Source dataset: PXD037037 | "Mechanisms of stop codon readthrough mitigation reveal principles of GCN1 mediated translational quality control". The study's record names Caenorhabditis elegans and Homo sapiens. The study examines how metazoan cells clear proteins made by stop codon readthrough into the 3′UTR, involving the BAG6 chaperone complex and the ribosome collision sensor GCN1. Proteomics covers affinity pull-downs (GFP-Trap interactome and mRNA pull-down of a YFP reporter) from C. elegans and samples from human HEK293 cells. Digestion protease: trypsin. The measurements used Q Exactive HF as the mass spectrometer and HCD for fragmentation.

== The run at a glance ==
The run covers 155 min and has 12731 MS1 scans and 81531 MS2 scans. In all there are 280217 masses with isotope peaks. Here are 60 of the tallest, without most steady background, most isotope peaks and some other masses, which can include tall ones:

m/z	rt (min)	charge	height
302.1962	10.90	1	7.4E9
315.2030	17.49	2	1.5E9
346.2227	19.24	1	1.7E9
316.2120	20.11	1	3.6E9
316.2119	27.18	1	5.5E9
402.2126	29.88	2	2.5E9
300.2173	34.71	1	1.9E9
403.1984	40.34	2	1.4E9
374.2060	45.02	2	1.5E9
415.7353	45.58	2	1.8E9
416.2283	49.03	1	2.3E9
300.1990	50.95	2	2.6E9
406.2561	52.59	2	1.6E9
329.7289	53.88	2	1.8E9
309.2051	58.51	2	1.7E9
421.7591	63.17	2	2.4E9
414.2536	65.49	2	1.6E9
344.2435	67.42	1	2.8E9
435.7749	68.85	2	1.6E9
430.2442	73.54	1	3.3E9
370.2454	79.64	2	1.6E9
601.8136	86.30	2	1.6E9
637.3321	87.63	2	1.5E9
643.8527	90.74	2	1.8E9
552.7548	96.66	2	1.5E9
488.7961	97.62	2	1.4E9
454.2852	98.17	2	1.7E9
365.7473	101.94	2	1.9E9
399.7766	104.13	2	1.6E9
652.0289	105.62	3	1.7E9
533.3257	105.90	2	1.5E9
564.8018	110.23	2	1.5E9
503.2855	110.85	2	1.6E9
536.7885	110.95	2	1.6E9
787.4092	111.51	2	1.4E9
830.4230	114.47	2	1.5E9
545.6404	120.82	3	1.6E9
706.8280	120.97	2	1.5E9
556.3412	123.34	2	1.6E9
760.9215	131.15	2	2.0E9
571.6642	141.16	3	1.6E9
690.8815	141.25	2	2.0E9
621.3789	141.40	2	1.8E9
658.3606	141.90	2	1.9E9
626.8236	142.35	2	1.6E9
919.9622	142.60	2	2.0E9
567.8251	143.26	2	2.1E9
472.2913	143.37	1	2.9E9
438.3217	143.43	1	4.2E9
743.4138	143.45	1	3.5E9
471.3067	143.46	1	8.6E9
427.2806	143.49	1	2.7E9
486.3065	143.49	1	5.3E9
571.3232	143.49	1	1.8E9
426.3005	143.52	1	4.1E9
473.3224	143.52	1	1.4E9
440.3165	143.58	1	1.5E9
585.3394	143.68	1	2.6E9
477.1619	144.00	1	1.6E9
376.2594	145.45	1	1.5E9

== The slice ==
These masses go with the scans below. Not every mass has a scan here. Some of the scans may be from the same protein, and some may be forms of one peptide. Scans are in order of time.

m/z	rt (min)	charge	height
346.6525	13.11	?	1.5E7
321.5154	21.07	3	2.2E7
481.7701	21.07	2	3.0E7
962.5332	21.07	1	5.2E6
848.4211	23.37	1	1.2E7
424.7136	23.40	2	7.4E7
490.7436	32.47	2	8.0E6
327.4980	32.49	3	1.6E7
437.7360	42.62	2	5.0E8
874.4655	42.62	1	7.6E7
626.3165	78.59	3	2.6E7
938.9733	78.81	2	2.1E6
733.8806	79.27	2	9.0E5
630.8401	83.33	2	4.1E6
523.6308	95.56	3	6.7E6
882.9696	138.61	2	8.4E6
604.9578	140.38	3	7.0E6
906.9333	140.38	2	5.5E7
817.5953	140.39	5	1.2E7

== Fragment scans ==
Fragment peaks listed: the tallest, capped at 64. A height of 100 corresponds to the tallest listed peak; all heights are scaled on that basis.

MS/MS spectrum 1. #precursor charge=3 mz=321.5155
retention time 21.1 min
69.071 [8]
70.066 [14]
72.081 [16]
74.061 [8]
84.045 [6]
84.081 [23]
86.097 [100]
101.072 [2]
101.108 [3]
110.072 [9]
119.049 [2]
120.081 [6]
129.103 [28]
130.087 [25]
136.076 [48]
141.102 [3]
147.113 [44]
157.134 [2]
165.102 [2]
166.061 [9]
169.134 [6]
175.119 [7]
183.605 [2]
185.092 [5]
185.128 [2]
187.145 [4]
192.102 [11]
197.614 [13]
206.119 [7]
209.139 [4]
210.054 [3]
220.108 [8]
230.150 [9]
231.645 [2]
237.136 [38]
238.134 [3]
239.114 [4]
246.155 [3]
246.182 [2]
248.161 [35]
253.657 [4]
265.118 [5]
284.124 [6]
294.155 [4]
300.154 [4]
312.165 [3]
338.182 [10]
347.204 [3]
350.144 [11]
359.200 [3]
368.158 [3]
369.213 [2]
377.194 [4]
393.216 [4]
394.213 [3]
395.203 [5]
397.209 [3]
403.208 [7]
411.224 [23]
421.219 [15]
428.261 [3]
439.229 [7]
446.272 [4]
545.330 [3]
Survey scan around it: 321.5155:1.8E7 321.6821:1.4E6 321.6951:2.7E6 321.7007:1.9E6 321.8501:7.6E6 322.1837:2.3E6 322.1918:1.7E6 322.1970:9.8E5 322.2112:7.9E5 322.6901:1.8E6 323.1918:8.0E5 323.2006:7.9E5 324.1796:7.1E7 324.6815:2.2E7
Likeliest peptide: VHTTIYTK - secure
Annotation: immonium V at 72.081, y1++ at 74.061, immonium K-NH3 at 84.081, immonium L/I at 86.097, immonium K at 101.108, immonium H at 110.072, y1-H2O at 129.103, y1-NH3 at 130.087, immonium Y at 136.076, y1 at 147.113, a2 at 209.139, y2-H2O at 230.150, b2 at 237.136, internal-HT at 239.114, y2 at 248.161, internal-YT at 265.118, b3 at 338.182, y3-H2O at 393.216, y3 at 411.224, b4-H2O at 421.219, b4 at 439.229

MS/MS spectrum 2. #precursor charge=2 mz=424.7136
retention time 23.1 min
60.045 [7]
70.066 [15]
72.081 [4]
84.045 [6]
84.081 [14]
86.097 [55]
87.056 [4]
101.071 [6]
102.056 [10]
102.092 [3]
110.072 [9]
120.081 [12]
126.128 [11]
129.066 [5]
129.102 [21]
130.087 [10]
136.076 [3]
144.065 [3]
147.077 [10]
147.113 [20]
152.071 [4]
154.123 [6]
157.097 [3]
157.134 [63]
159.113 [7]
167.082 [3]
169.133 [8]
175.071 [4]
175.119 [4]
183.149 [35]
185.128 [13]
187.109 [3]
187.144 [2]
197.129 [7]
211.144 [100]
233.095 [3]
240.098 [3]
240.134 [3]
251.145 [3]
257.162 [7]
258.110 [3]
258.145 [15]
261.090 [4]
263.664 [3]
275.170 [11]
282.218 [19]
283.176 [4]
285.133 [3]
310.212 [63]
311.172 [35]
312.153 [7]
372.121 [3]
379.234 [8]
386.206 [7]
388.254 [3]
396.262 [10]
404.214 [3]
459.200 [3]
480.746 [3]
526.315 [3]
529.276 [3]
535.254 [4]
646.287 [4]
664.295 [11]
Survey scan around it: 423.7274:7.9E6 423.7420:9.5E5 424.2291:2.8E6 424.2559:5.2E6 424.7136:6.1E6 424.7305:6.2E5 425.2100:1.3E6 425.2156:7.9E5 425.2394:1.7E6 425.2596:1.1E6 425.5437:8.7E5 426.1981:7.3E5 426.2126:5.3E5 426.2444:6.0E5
Likeliest peptide: AIEMEQK - secure
Annotation: immonium E-H2O at 84.045, immonium K-NH3 at 84.081, immonium L/I at 86.097, immonium Q at 101.071, immonium E at 102.056, y1-H2O at 129.102, y1-NH3 at 130.087, y1 at 147.113, a2 at 157.134, b2 at 185.128, y2-H2O at 257.162, y2-NH3 at 258.145, y2 at 275.170, y3-H2O at 386.206, y3 at 404.214, y4 at 535.254, y5-H2O at 646.287, y5 at 664.295

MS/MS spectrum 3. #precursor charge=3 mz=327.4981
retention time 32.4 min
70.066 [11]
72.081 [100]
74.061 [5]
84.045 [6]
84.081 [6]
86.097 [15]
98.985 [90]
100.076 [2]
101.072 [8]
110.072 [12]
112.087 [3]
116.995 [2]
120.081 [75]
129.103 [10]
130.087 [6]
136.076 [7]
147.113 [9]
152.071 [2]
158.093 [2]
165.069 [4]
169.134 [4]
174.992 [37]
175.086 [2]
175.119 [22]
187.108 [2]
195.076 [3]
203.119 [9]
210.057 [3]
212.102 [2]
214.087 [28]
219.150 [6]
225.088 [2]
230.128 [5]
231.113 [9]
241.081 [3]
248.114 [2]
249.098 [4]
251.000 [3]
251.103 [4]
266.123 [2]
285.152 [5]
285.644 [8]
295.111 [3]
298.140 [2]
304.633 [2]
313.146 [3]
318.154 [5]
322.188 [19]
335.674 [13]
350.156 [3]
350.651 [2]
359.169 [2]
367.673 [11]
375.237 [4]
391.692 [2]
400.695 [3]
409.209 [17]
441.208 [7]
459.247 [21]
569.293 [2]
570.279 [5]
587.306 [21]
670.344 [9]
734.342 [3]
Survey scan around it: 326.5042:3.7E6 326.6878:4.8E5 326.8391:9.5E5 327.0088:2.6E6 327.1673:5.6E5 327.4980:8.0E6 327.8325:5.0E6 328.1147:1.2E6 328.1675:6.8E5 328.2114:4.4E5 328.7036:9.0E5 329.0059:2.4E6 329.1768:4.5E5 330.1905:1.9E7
Likeliest peptide: VFM(+15.99)QHFR - secure
Annotation: immonium V at 72.081, immonium Q-NH3 at 84.045, immonium Q at 101.072, immonium H at 110.072, immonium R-NH3 at 112.087, immonium F at 120.081, y1-NH3 at 158.093, y1 at 175.119, a2 at 219.150, y3++ at 230.128, internal-QH at 266.123, y4-NH3++ at 285.644, internal-FM(+15.99) at 295.111, y2 at 322.188, y5-CH4SO++ at 335.674, y5++ at 367.673, y6-CH4SO++ at 409.209, y6++ at 441.208, y3 at 459.247, y4-H2O at 569.293, y4-NH3 at 570.279, y4 at 587.306, y5-CH4SO at 670.344, y5 at 734.342

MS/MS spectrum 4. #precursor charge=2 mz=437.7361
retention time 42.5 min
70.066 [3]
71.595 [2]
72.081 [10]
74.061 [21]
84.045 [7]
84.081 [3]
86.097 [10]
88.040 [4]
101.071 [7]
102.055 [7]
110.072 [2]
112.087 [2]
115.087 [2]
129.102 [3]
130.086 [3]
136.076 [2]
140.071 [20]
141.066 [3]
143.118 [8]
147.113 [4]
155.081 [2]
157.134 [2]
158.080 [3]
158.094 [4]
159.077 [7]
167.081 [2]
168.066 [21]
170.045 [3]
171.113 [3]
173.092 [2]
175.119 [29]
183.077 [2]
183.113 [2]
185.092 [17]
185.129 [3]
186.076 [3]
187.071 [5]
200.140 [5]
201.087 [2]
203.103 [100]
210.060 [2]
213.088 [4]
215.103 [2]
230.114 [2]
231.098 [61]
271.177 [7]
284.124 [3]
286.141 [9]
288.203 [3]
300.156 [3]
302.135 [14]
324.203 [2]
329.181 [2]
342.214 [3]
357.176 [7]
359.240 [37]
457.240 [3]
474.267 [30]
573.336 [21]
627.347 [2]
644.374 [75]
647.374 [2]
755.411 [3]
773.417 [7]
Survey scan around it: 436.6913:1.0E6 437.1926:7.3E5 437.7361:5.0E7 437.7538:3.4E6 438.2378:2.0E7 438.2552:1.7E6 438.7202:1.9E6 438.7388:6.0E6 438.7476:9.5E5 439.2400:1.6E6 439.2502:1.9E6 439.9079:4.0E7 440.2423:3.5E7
Likeliest peptide: TEAVDALR - secure
Annotation: immonium V at 72.081, a1 at 74.061, immonium E-H2O at 84.045, immonium L/I at 86.097, immonium D at 88.040, immonium E at 102.055, immonium R-NH3 at 112.087, internal-AV-CO at 143.118, internal-AL-CO at 157.134, y1-NH3 at 158.094, internal-DA-CO at 159.077, internal-AV at 171.113, internal-EA-CO at 173.092, y1 at 175.119, internal-EA-H2O at 183.077, internal-AL at 185.129, internal-DA at 187.071, internal-EA at 201.087, a2 at 203.103, b2-H2O at 213.088, internal-VD at 215.103, b2 at 231.098, y2-NH3 at 271.177, b3-H2O at 284.124, internal-AVD at 286.141, y2 at 288.203, internal-EAV at 300.156, b3 at 302.135, y3-NH3 at 342.214, internal-AVDA at 357.176, y3 at 359.240, y4-NH3 at 457.240, y4 at 474.267, y5 at 573.336, y6-NH3 at 627.347, y6 at 644.374, y7-H2O at 755.411, y7 at 773.417

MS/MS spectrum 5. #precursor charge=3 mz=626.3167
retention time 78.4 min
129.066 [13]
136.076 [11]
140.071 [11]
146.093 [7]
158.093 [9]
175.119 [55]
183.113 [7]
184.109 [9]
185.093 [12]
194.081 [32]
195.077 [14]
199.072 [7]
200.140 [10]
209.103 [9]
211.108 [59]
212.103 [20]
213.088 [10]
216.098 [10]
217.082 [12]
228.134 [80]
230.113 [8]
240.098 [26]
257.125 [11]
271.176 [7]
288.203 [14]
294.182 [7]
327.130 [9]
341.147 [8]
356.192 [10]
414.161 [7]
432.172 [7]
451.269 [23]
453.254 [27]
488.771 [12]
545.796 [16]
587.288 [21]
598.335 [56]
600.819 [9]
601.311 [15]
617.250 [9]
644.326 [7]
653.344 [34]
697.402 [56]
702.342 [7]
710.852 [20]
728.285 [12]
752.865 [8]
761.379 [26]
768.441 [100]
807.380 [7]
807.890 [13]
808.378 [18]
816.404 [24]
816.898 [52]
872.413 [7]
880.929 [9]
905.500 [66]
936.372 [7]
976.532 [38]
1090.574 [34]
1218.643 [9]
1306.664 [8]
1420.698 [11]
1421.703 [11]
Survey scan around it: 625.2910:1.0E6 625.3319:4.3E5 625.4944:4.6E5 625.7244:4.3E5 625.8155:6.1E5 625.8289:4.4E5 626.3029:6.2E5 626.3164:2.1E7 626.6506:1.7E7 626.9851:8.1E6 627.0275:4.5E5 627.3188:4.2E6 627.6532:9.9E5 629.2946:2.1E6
Likeliest peptide: VQQTDSQNAHAVFYLR - secure
Annotation: immonium Y at 136.076, y1-NH3 at 158.093, y1 at 175.119, internal-TD-H2O at 199.072, a2 at 200.140, internal-AH at 209.103, b2-NH3 at 211.108, internal-QT-H2O at 212.103, internal-SQ at 216.098, internal-TD at 217.082, b2 at 228.134, internal-QT at 230.113, internal-QQ at 257.125, y2-NH3 at 271.176, y2 at 288.203, b3 at 356.192, internal-QTDS at 432.172, y3 at 451.269, y7++ at 453.254, y8++ at 488.771, y9++ at 545.796, y4 at 598.335, y10-NH3++ at 601.311, y11-H2O++ at 644.326, y11++ at 653.344, y5 at 697.402, y12-NH3++ at 702.342, y12++ at 710.852, y13-NH3++ at 752.865, y13++ at 761.379, y6 at 768.441, y14-H2O++ at 816.404, y14-NH3++ at 816.898, y15-NH3++ at 880.929, y7 at 905.500, y8 at 976.532, y9 at 1090.574, y10 at 1218.643, y12 at 1420.698, y12 isotope at 1421.703

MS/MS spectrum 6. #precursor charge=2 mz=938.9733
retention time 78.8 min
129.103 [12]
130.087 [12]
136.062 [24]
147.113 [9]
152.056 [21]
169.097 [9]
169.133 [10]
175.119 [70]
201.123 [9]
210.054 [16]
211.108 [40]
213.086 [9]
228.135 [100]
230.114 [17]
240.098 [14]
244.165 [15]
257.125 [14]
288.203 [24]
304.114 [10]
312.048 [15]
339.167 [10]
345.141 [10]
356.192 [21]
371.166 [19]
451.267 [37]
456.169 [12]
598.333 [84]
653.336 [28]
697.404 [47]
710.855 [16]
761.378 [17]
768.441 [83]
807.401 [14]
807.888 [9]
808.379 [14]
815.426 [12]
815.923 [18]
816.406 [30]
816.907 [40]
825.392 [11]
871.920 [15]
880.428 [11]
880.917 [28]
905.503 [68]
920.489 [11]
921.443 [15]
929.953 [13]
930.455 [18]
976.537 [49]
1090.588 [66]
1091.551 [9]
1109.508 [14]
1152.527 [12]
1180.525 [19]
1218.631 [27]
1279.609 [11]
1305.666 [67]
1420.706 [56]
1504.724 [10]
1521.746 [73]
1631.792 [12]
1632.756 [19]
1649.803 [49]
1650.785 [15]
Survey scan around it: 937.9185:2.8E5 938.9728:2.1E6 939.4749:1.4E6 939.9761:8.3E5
Same neutral mass as scan 5, at another charge and at about the same time. Shared peaks include that scan's y7, y8, y9, y10, y11++, y12, y12++ and y13++.
Likeliest peptide: VQQTDSQNAHAVFYLR - secure
Annotation: y1 at 175.119, b2-NH3 at 211.108, b2 at 228.135, internal-QT at 230.114, internal-QQ at 257.125, y2 at 288.203, internal-TDS at 304.114, b3-NH3 at 339.167, internal-QTD at 345.141, b3 at 356.192, y3 at 451.267, y4 at 598.333, y11++ at 653.336, y5 at 697.404, y12++ at 710.855, y13++ at 761.378, y6 at 768.441, y14-H2O++ at 816.406, y14-NH3++ at 816.907, y14++ at 825.392, y15-H2O++ at 880.428, y15-NH3++ at 880.917, y7 at 905.503, parent-H2O++ at 929.953, parent-NH3++ at 930.455, y8 at 976.537, y9 at 1090.588, b10 at 1109.508, b11 at 1180.525, y10 at 1218.631, b12 at 1279.609, y11 at 1305.666, y12 at 1420.706, y13-NH3 at 1504.724, y13 at 1521.746, y14-H2O at 1631.792, y14-NH3 at 1632.756, y14 at 1649.803

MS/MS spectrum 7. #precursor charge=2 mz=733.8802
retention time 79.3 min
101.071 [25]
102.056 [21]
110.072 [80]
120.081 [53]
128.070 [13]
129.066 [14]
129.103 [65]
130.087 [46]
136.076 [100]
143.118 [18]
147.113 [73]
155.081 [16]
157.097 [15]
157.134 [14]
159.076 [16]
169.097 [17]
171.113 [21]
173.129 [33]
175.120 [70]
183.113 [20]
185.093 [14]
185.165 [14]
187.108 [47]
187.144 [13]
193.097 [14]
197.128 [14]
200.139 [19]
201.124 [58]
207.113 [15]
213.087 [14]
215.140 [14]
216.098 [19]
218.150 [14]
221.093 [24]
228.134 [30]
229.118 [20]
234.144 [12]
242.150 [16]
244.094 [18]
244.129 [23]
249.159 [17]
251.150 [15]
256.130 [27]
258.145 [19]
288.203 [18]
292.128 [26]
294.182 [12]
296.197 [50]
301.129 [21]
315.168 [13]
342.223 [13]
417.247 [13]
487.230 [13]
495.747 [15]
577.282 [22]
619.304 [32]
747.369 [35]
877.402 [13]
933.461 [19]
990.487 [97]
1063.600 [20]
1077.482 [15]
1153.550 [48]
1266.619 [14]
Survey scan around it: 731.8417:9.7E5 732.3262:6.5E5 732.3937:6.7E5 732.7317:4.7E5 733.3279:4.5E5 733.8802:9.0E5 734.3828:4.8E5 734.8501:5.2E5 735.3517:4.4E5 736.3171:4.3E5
Likeliest peptide: LSLYGK(+58.01)QSDELR - favoured
Annotation: immonium Q at 101.071, immonium E at 102.056, immonium Y at 136.076, a2 at 173.129, y1 at 175.120, b2-H2O at 183.113, b2 at 201.124, y2 at 288.203, b3-H2O at 296.197, y3 at 417.247, y8-NH3++ at 487.230, y8++ at 495.747, y9++ at 577.282, y5 at 619.304, y6 at 747.369, y7 at 933.461, y8 at 990.487, y9 at 1153.550

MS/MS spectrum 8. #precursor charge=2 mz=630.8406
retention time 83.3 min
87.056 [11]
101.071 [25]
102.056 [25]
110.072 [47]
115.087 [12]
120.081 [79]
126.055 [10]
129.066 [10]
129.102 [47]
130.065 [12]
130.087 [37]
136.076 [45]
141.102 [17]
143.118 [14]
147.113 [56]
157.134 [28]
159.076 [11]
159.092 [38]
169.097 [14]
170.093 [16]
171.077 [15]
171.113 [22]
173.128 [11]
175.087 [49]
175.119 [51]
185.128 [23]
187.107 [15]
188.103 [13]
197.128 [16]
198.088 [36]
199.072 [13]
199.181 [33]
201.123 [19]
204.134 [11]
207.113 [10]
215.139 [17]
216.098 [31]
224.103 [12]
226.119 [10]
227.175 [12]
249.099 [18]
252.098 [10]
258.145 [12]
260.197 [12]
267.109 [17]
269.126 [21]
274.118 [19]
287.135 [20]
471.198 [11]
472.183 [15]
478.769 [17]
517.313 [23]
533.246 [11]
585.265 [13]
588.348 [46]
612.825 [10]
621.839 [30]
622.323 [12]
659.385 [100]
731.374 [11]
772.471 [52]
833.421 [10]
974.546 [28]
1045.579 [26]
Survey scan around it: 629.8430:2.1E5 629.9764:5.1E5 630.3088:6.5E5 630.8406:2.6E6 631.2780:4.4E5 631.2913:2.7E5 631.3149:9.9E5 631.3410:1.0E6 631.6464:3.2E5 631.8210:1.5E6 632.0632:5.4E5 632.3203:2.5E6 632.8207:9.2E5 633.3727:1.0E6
Likeliest peptide: QSAW(+15.99)LAAGSVVR - probable
Annotation: a1 at 101.071, internal-AG at 129.066, internal-LA-CO at 157.134, internal-SA at 159.076, immonium W at 159.092, internal-SV-H2O at 169.097, y1 at 175.119, internal-LA at 185.128, internal-SV at 187.107, a2 at 188.103, b2-H2O at 198.088, b2-NH3 at 199.072, b2 at 216.098, b3-H2O at 269.126, internal-AW(+15.99) at 274.118, b3 at 287.135, b4-H2O at 471.198, b4-NH3 at 472.183, y9-H2O++ at 478.769, y5 at 517.313, b5-NH3 at 585.265, y6 at 588.348, parent-H2O++ at 621.839, parent-NH3++ at 622.323, y7 at 659.385, y8 at 772.471, y9 at 974.546, y10 at 1045.579

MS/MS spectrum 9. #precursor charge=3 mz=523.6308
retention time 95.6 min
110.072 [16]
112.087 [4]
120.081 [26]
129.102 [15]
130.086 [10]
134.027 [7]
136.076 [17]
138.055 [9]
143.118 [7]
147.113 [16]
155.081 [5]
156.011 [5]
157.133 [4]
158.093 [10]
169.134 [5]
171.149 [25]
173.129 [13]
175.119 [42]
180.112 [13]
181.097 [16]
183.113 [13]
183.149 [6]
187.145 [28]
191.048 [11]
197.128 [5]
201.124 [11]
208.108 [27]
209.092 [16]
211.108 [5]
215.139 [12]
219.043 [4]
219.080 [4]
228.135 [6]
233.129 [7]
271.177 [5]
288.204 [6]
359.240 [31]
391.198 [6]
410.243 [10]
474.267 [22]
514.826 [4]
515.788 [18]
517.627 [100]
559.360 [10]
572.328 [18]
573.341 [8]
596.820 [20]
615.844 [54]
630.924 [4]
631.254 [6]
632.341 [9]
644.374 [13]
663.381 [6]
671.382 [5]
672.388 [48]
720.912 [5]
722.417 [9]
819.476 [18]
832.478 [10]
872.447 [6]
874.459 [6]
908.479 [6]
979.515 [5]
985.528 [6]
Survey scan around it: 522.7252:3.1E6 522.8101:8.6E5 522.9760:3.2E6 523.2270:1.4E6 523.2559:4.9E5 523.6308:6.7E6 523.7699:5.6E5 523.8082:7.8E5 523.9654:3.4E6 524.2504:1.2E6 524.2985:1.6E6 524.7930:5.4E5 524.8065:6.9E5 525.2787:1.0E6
Relative to scan 4, the neutral mass is about 694.41 Da heavier. The peaks in common include that scan's y1, y2, y3, y4, y5 and y6.
Likeliest peptide: QPLSIRTEAVDALR - secure
Annotation: immonium R-NH3 at 112.087, y1-NH3 at 158.093, internal-LS-CO at 173.129, y1 at 175.119, internal-LS-H2O at 183.113, internal-LS at 201.124, b2-H2O at 208.108, b2-NH3 at 209.092, y2-NH3 at 271.177, y2 at 288.204, y3 at 359.240, y4 at 474.267, y9++ at 515.788, parent-H2O+++ at 517.627, y10++ at 572.328, y5 at 573.341, b11-H2O++ at 596.820, y11++ at 615.844, b12-H2O++ at 632.341, y6 at 644.374, y12-H2O++ at 663.381, y12++ at 672.388, y13++ at 720.912, y8 at 874.459, b8-NH3 at 908.479, b9-NH3 at 979.515

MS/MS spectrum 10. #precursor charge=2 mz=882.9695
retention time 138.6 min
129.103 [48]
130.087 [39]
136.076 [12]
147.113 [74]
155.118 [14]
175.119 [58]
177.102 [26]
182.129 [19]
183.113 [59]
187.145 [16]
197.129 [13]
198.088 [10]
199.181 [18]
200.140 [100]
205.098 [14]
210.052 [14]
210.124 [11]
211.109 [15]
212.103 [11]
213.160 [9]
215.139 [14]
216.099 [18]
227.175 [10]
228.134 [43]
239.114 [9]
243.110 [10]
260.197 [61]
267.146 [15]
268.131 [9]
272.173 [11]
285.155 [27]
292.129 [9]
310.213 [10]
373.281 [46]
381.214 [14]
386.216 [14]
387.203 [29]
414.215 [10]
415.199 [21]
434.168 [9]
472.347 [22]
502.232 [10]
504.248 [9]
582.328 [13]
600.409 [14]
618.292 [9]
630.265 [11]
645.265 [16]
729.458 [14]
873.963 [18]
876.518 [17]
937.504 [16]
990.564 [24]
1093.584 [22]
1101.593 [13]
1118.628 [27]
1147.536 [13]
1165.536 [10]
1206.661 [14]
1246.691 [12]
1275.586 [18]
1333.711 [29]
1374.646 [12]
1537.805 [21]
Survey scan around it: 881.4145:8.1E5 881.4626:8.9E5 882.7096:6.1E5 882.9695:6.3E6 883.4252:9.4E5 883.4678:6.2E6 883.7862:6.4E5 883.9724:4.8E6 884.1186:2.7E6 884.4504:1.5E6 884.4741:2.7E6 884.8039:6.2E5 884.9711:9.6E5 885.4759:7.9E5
Likeliest peptide: QVGFSQQNFEQVILK - secure
Annotation: y1-H2O at 129.103, y1-NH3 at 130.087, y1 at 147.113, internal-GF-CO at 177.102, internal-SQ-H2O at 198.088, internal-IL-CO at 199.181, a2 at 200.140, internal-GF at 205.098, b2-H2O at 210.124, b2-NH3 at 211.109, internal-VI at 213.160, internal-SQ at 216.099, internal-IL at 227.175, b2 at 228.134, internal-QN at 243.110, y2 at 260.197, b3-H2O at 267.146, b3-NH3 at 268.131, b3 at 285.155, internal-GFS at 292.129, y3 at 373.281, b4-H2O at 414.215, b4-NH3 at 415.199, y4 at 472.347, b5-NH3 at 502.232, internal-FEQV at 504.248, y5 at 600.409, y6 at 729.458, parent-H2O++ at 873.963, y7 at 876.518, y8 at 990.564, y9-NH3 at 1101.593, y9 at 1118.628, b10 at 1165.536, y10 at 1246.691, b11-H2O at 1275.586, y11 at 1333.711, b12-H2O at 1374.646, y13 at 1537.805

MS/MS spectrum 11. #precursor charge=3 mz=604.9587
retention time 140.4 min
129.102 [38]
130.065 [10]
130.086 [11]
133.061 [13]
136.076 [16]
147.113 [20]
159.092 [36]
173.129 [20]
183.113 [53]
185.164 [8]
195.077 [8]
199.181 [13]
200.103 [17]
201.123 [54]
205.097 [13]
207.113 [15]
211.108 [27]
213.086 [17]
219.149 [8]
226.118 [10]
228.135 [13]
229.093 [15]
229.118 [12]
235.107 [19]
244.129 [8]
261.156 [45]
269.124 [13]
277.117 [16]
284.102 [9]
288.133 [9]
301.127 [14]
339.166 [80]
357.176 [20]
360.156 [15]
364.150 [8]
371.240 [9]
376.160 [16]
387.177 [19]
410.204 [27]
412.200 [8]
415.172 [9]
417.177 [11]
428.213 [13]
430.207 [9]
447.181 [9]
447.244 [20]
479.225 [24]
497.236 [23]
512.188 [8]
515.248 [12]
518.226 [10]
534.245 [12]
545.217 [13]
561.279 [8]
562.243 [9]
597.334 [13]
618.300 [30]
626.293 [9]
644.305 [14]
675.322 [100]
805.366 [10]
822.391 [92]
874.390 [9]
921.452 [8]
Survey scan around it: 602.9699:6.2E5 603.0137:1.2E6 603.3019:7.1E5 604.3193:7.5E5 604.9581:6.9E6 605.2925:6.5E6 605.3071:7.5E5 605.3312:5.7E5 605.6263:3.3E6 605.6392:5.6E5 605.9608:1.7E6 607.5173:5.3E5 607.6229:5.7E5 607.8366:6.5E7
Likeliest peptide: EVQASFETVFGGNWNK - secure
Annotation: y1-H2O at 129.102, y1-NH3 at 130.086, y1 at 147.113, immonium W at 159.092, internal-QA at 200.103, a2 at 201.123, internal-FG at 205.097, internal-SF-CO at 207.113, b2-H2O at 211.108, internal-VQ at 228.135, internal-GGN at 229.093, b2 at 229.118, internal-SF at 235.107, y2-NH3 at 244.129, y2 at 261.156, internal-FE at 277.117, internal-NW at 301.127, b3-H2O at 339.166, b3 at 357.176, internal-SFE at 364.150, internal-FGGN at 376.160, b4-H2O at 410.204, internal-NWN at 415.172, b4 at 428.213, y3-NH3 at 430.207, b5-H2O at 497.236, b5 at 515.248, y4 at 561.279, y5 at 618.300, b6-H2O at 644.305, y6 at 675.322, y7-NH3 at 805.366, y7 at 822.391, b8-H2O at 874.390, y8 at 921.452

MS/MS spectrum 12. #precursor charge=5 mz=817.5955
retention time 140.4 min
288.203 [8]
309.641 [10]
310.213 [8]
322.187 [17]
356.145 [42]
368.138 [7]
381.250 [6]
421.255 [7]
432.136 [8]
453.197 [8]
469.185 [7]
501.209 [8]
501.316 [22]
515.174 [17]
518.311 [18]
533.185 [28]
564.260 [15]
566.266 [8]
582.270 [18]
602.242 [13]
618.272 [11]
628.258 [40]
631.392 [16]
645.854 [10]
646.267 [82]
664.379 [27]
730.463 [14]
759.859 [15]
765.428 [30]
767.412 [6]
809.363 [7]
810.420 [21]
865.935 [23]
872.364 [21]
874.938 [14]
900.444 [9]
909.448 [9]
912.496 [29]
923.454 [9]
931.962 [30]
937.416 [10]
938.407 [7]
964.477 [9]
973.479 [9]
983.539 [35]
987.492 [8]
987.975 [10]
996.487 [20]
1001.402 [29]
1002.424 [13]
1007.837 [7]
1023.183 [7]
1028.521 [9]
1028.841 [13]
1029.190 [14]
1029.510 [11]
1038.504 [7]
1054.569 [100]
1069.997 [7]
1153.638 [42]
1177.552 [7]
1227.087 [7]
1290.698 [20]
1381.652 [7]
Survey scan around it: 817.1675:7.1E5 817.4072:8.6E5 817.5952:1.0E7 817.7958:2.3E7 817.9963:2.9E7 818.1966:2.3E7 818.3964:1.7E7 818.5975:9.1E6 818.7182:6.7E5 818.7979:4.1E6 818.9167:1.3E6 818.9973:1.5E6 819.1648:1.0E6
Likeliest peptide: M(+31.99)MHTIPEEPVLAHIVSQM(+15.99)ENESNQHVAAFTYNVLR - favoured or MM(+31.99)HTIPEEPVLAHIVSQM(+15.99)ENESNQHVAAFTYNVLR - outside chance
Localization is not certain.
Annotation (best match): y2 at 288.203, internal-PVL at 310.213, internal-LAH at 322.187, internal-PEE at 356.145, internal-PVLA at 381.250, internal-VLAH at 421.255, b3 at 432.136, internal-PEEP at 453.197, b8++ at 501.209, y4 at 501.316, b4-H2O at 515.174, internal-PVLAH at 518.311, b4 at 533.185, a5 at 618.272, b5-H2O at 628.258, internal-PVLAHI at 631.392, y11++ at 645.854, b5 at 646.267, y5 at 664.379, b13++ at 759.859, y6 at 765.428, y14++ at 810.420, b15++ at 865.935, b7 at 872.364, y15++ at 874.938, b16-H2O++ at 900.444, b16++ at 909.448, y7 at 912.496, y16-NH3++ at 923.454, y16++ at 931.962, b17-H2O++ at 964.477, b17++ at 973.479, y8 at 983.539, y17-NH3++ at 987.975, y17++ at 996.487, b8 at 1001.402, y27+++ at 1028.521, y9 at 1054.569, y18++ at 1069.997, y10 at 1153.638, y20++ at 1177.552, y21++ at 1227.087, y11 at 1290.698, b12 at 1381.652

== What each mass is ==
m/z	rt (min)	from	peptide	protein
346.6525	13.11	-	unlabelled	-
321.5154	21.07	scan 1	VHTTIYTK	vit-5 (or a close relative)
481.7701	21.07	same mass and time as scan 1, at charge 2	VHTTIYTK	vit-5 (or a close relative)
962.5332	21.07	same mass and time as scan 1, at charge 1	VHTTIYTK	vit-5 (or a close relative)
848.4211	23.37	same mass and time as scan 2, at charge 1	AIEMEQK	vit-5 (or a close relative)
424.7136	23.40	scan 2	AIEMEQK	vit-5 (or a close relative)
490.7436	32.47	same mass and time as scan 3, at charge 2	VFM(+15.99)QHFR	vit-5 (or a close relative)
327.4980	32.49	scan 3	VFM(+15.99)QHFR	vit-5 (or a close relative)
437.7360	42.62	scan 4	TEAVDALR	vit-5 (or a close relative)
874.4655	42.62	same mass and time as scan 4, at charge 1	TEAVDALR	vit-5 (or a close relative)
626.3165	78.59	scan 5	VQQTDSQNAHAVFYLR	vit-5 (or a close relative)
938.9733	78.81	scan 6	VQQTDSQNAHAVFYLR	vit-5 (or a close relative)
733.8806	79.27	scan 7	LSLYGK(+58.01)QSDELR (uncertain)	vit-5 (or a close relative), if the peptide is right
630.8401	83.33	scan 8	QSAW(+15.99)LAAGSVVR	vit-5 (or a close relative)
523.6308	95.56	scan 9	QPLSIRTEAVDALR	vit-5 (or a close relative)
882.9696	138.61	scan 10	QVGFSQQNFEQVILK	vit-5 (or a close relative)
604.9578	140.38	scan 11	EVQASFETVFGGNWNK	vit-5 (or a close relative)
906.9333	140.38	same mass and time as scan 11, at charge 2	EVQASFETVFGGNWNK	vit-5 (or a close relative)
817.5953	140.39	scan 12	M(+31.99)MHTIPEEPVLAHIVSQM(+15.99)ENESNQHVAAFTYNVLR (site uncertain)	vit-5 (or a close relative)

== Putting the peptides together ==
- Scans 1, 2, 3, 4, 5, 6, 8, 9, 10, 11 and 12: 10 peptides of Vitellogenin-5 (vit-5, P06125). These scans cover residues 323-329, 372-379, 456-467, 493-499, 535-548, 583-617, 684-699, 703-717 and 757-772 of its 1603 residues. Each could also come from a close relative. Scan 7 may belong here too.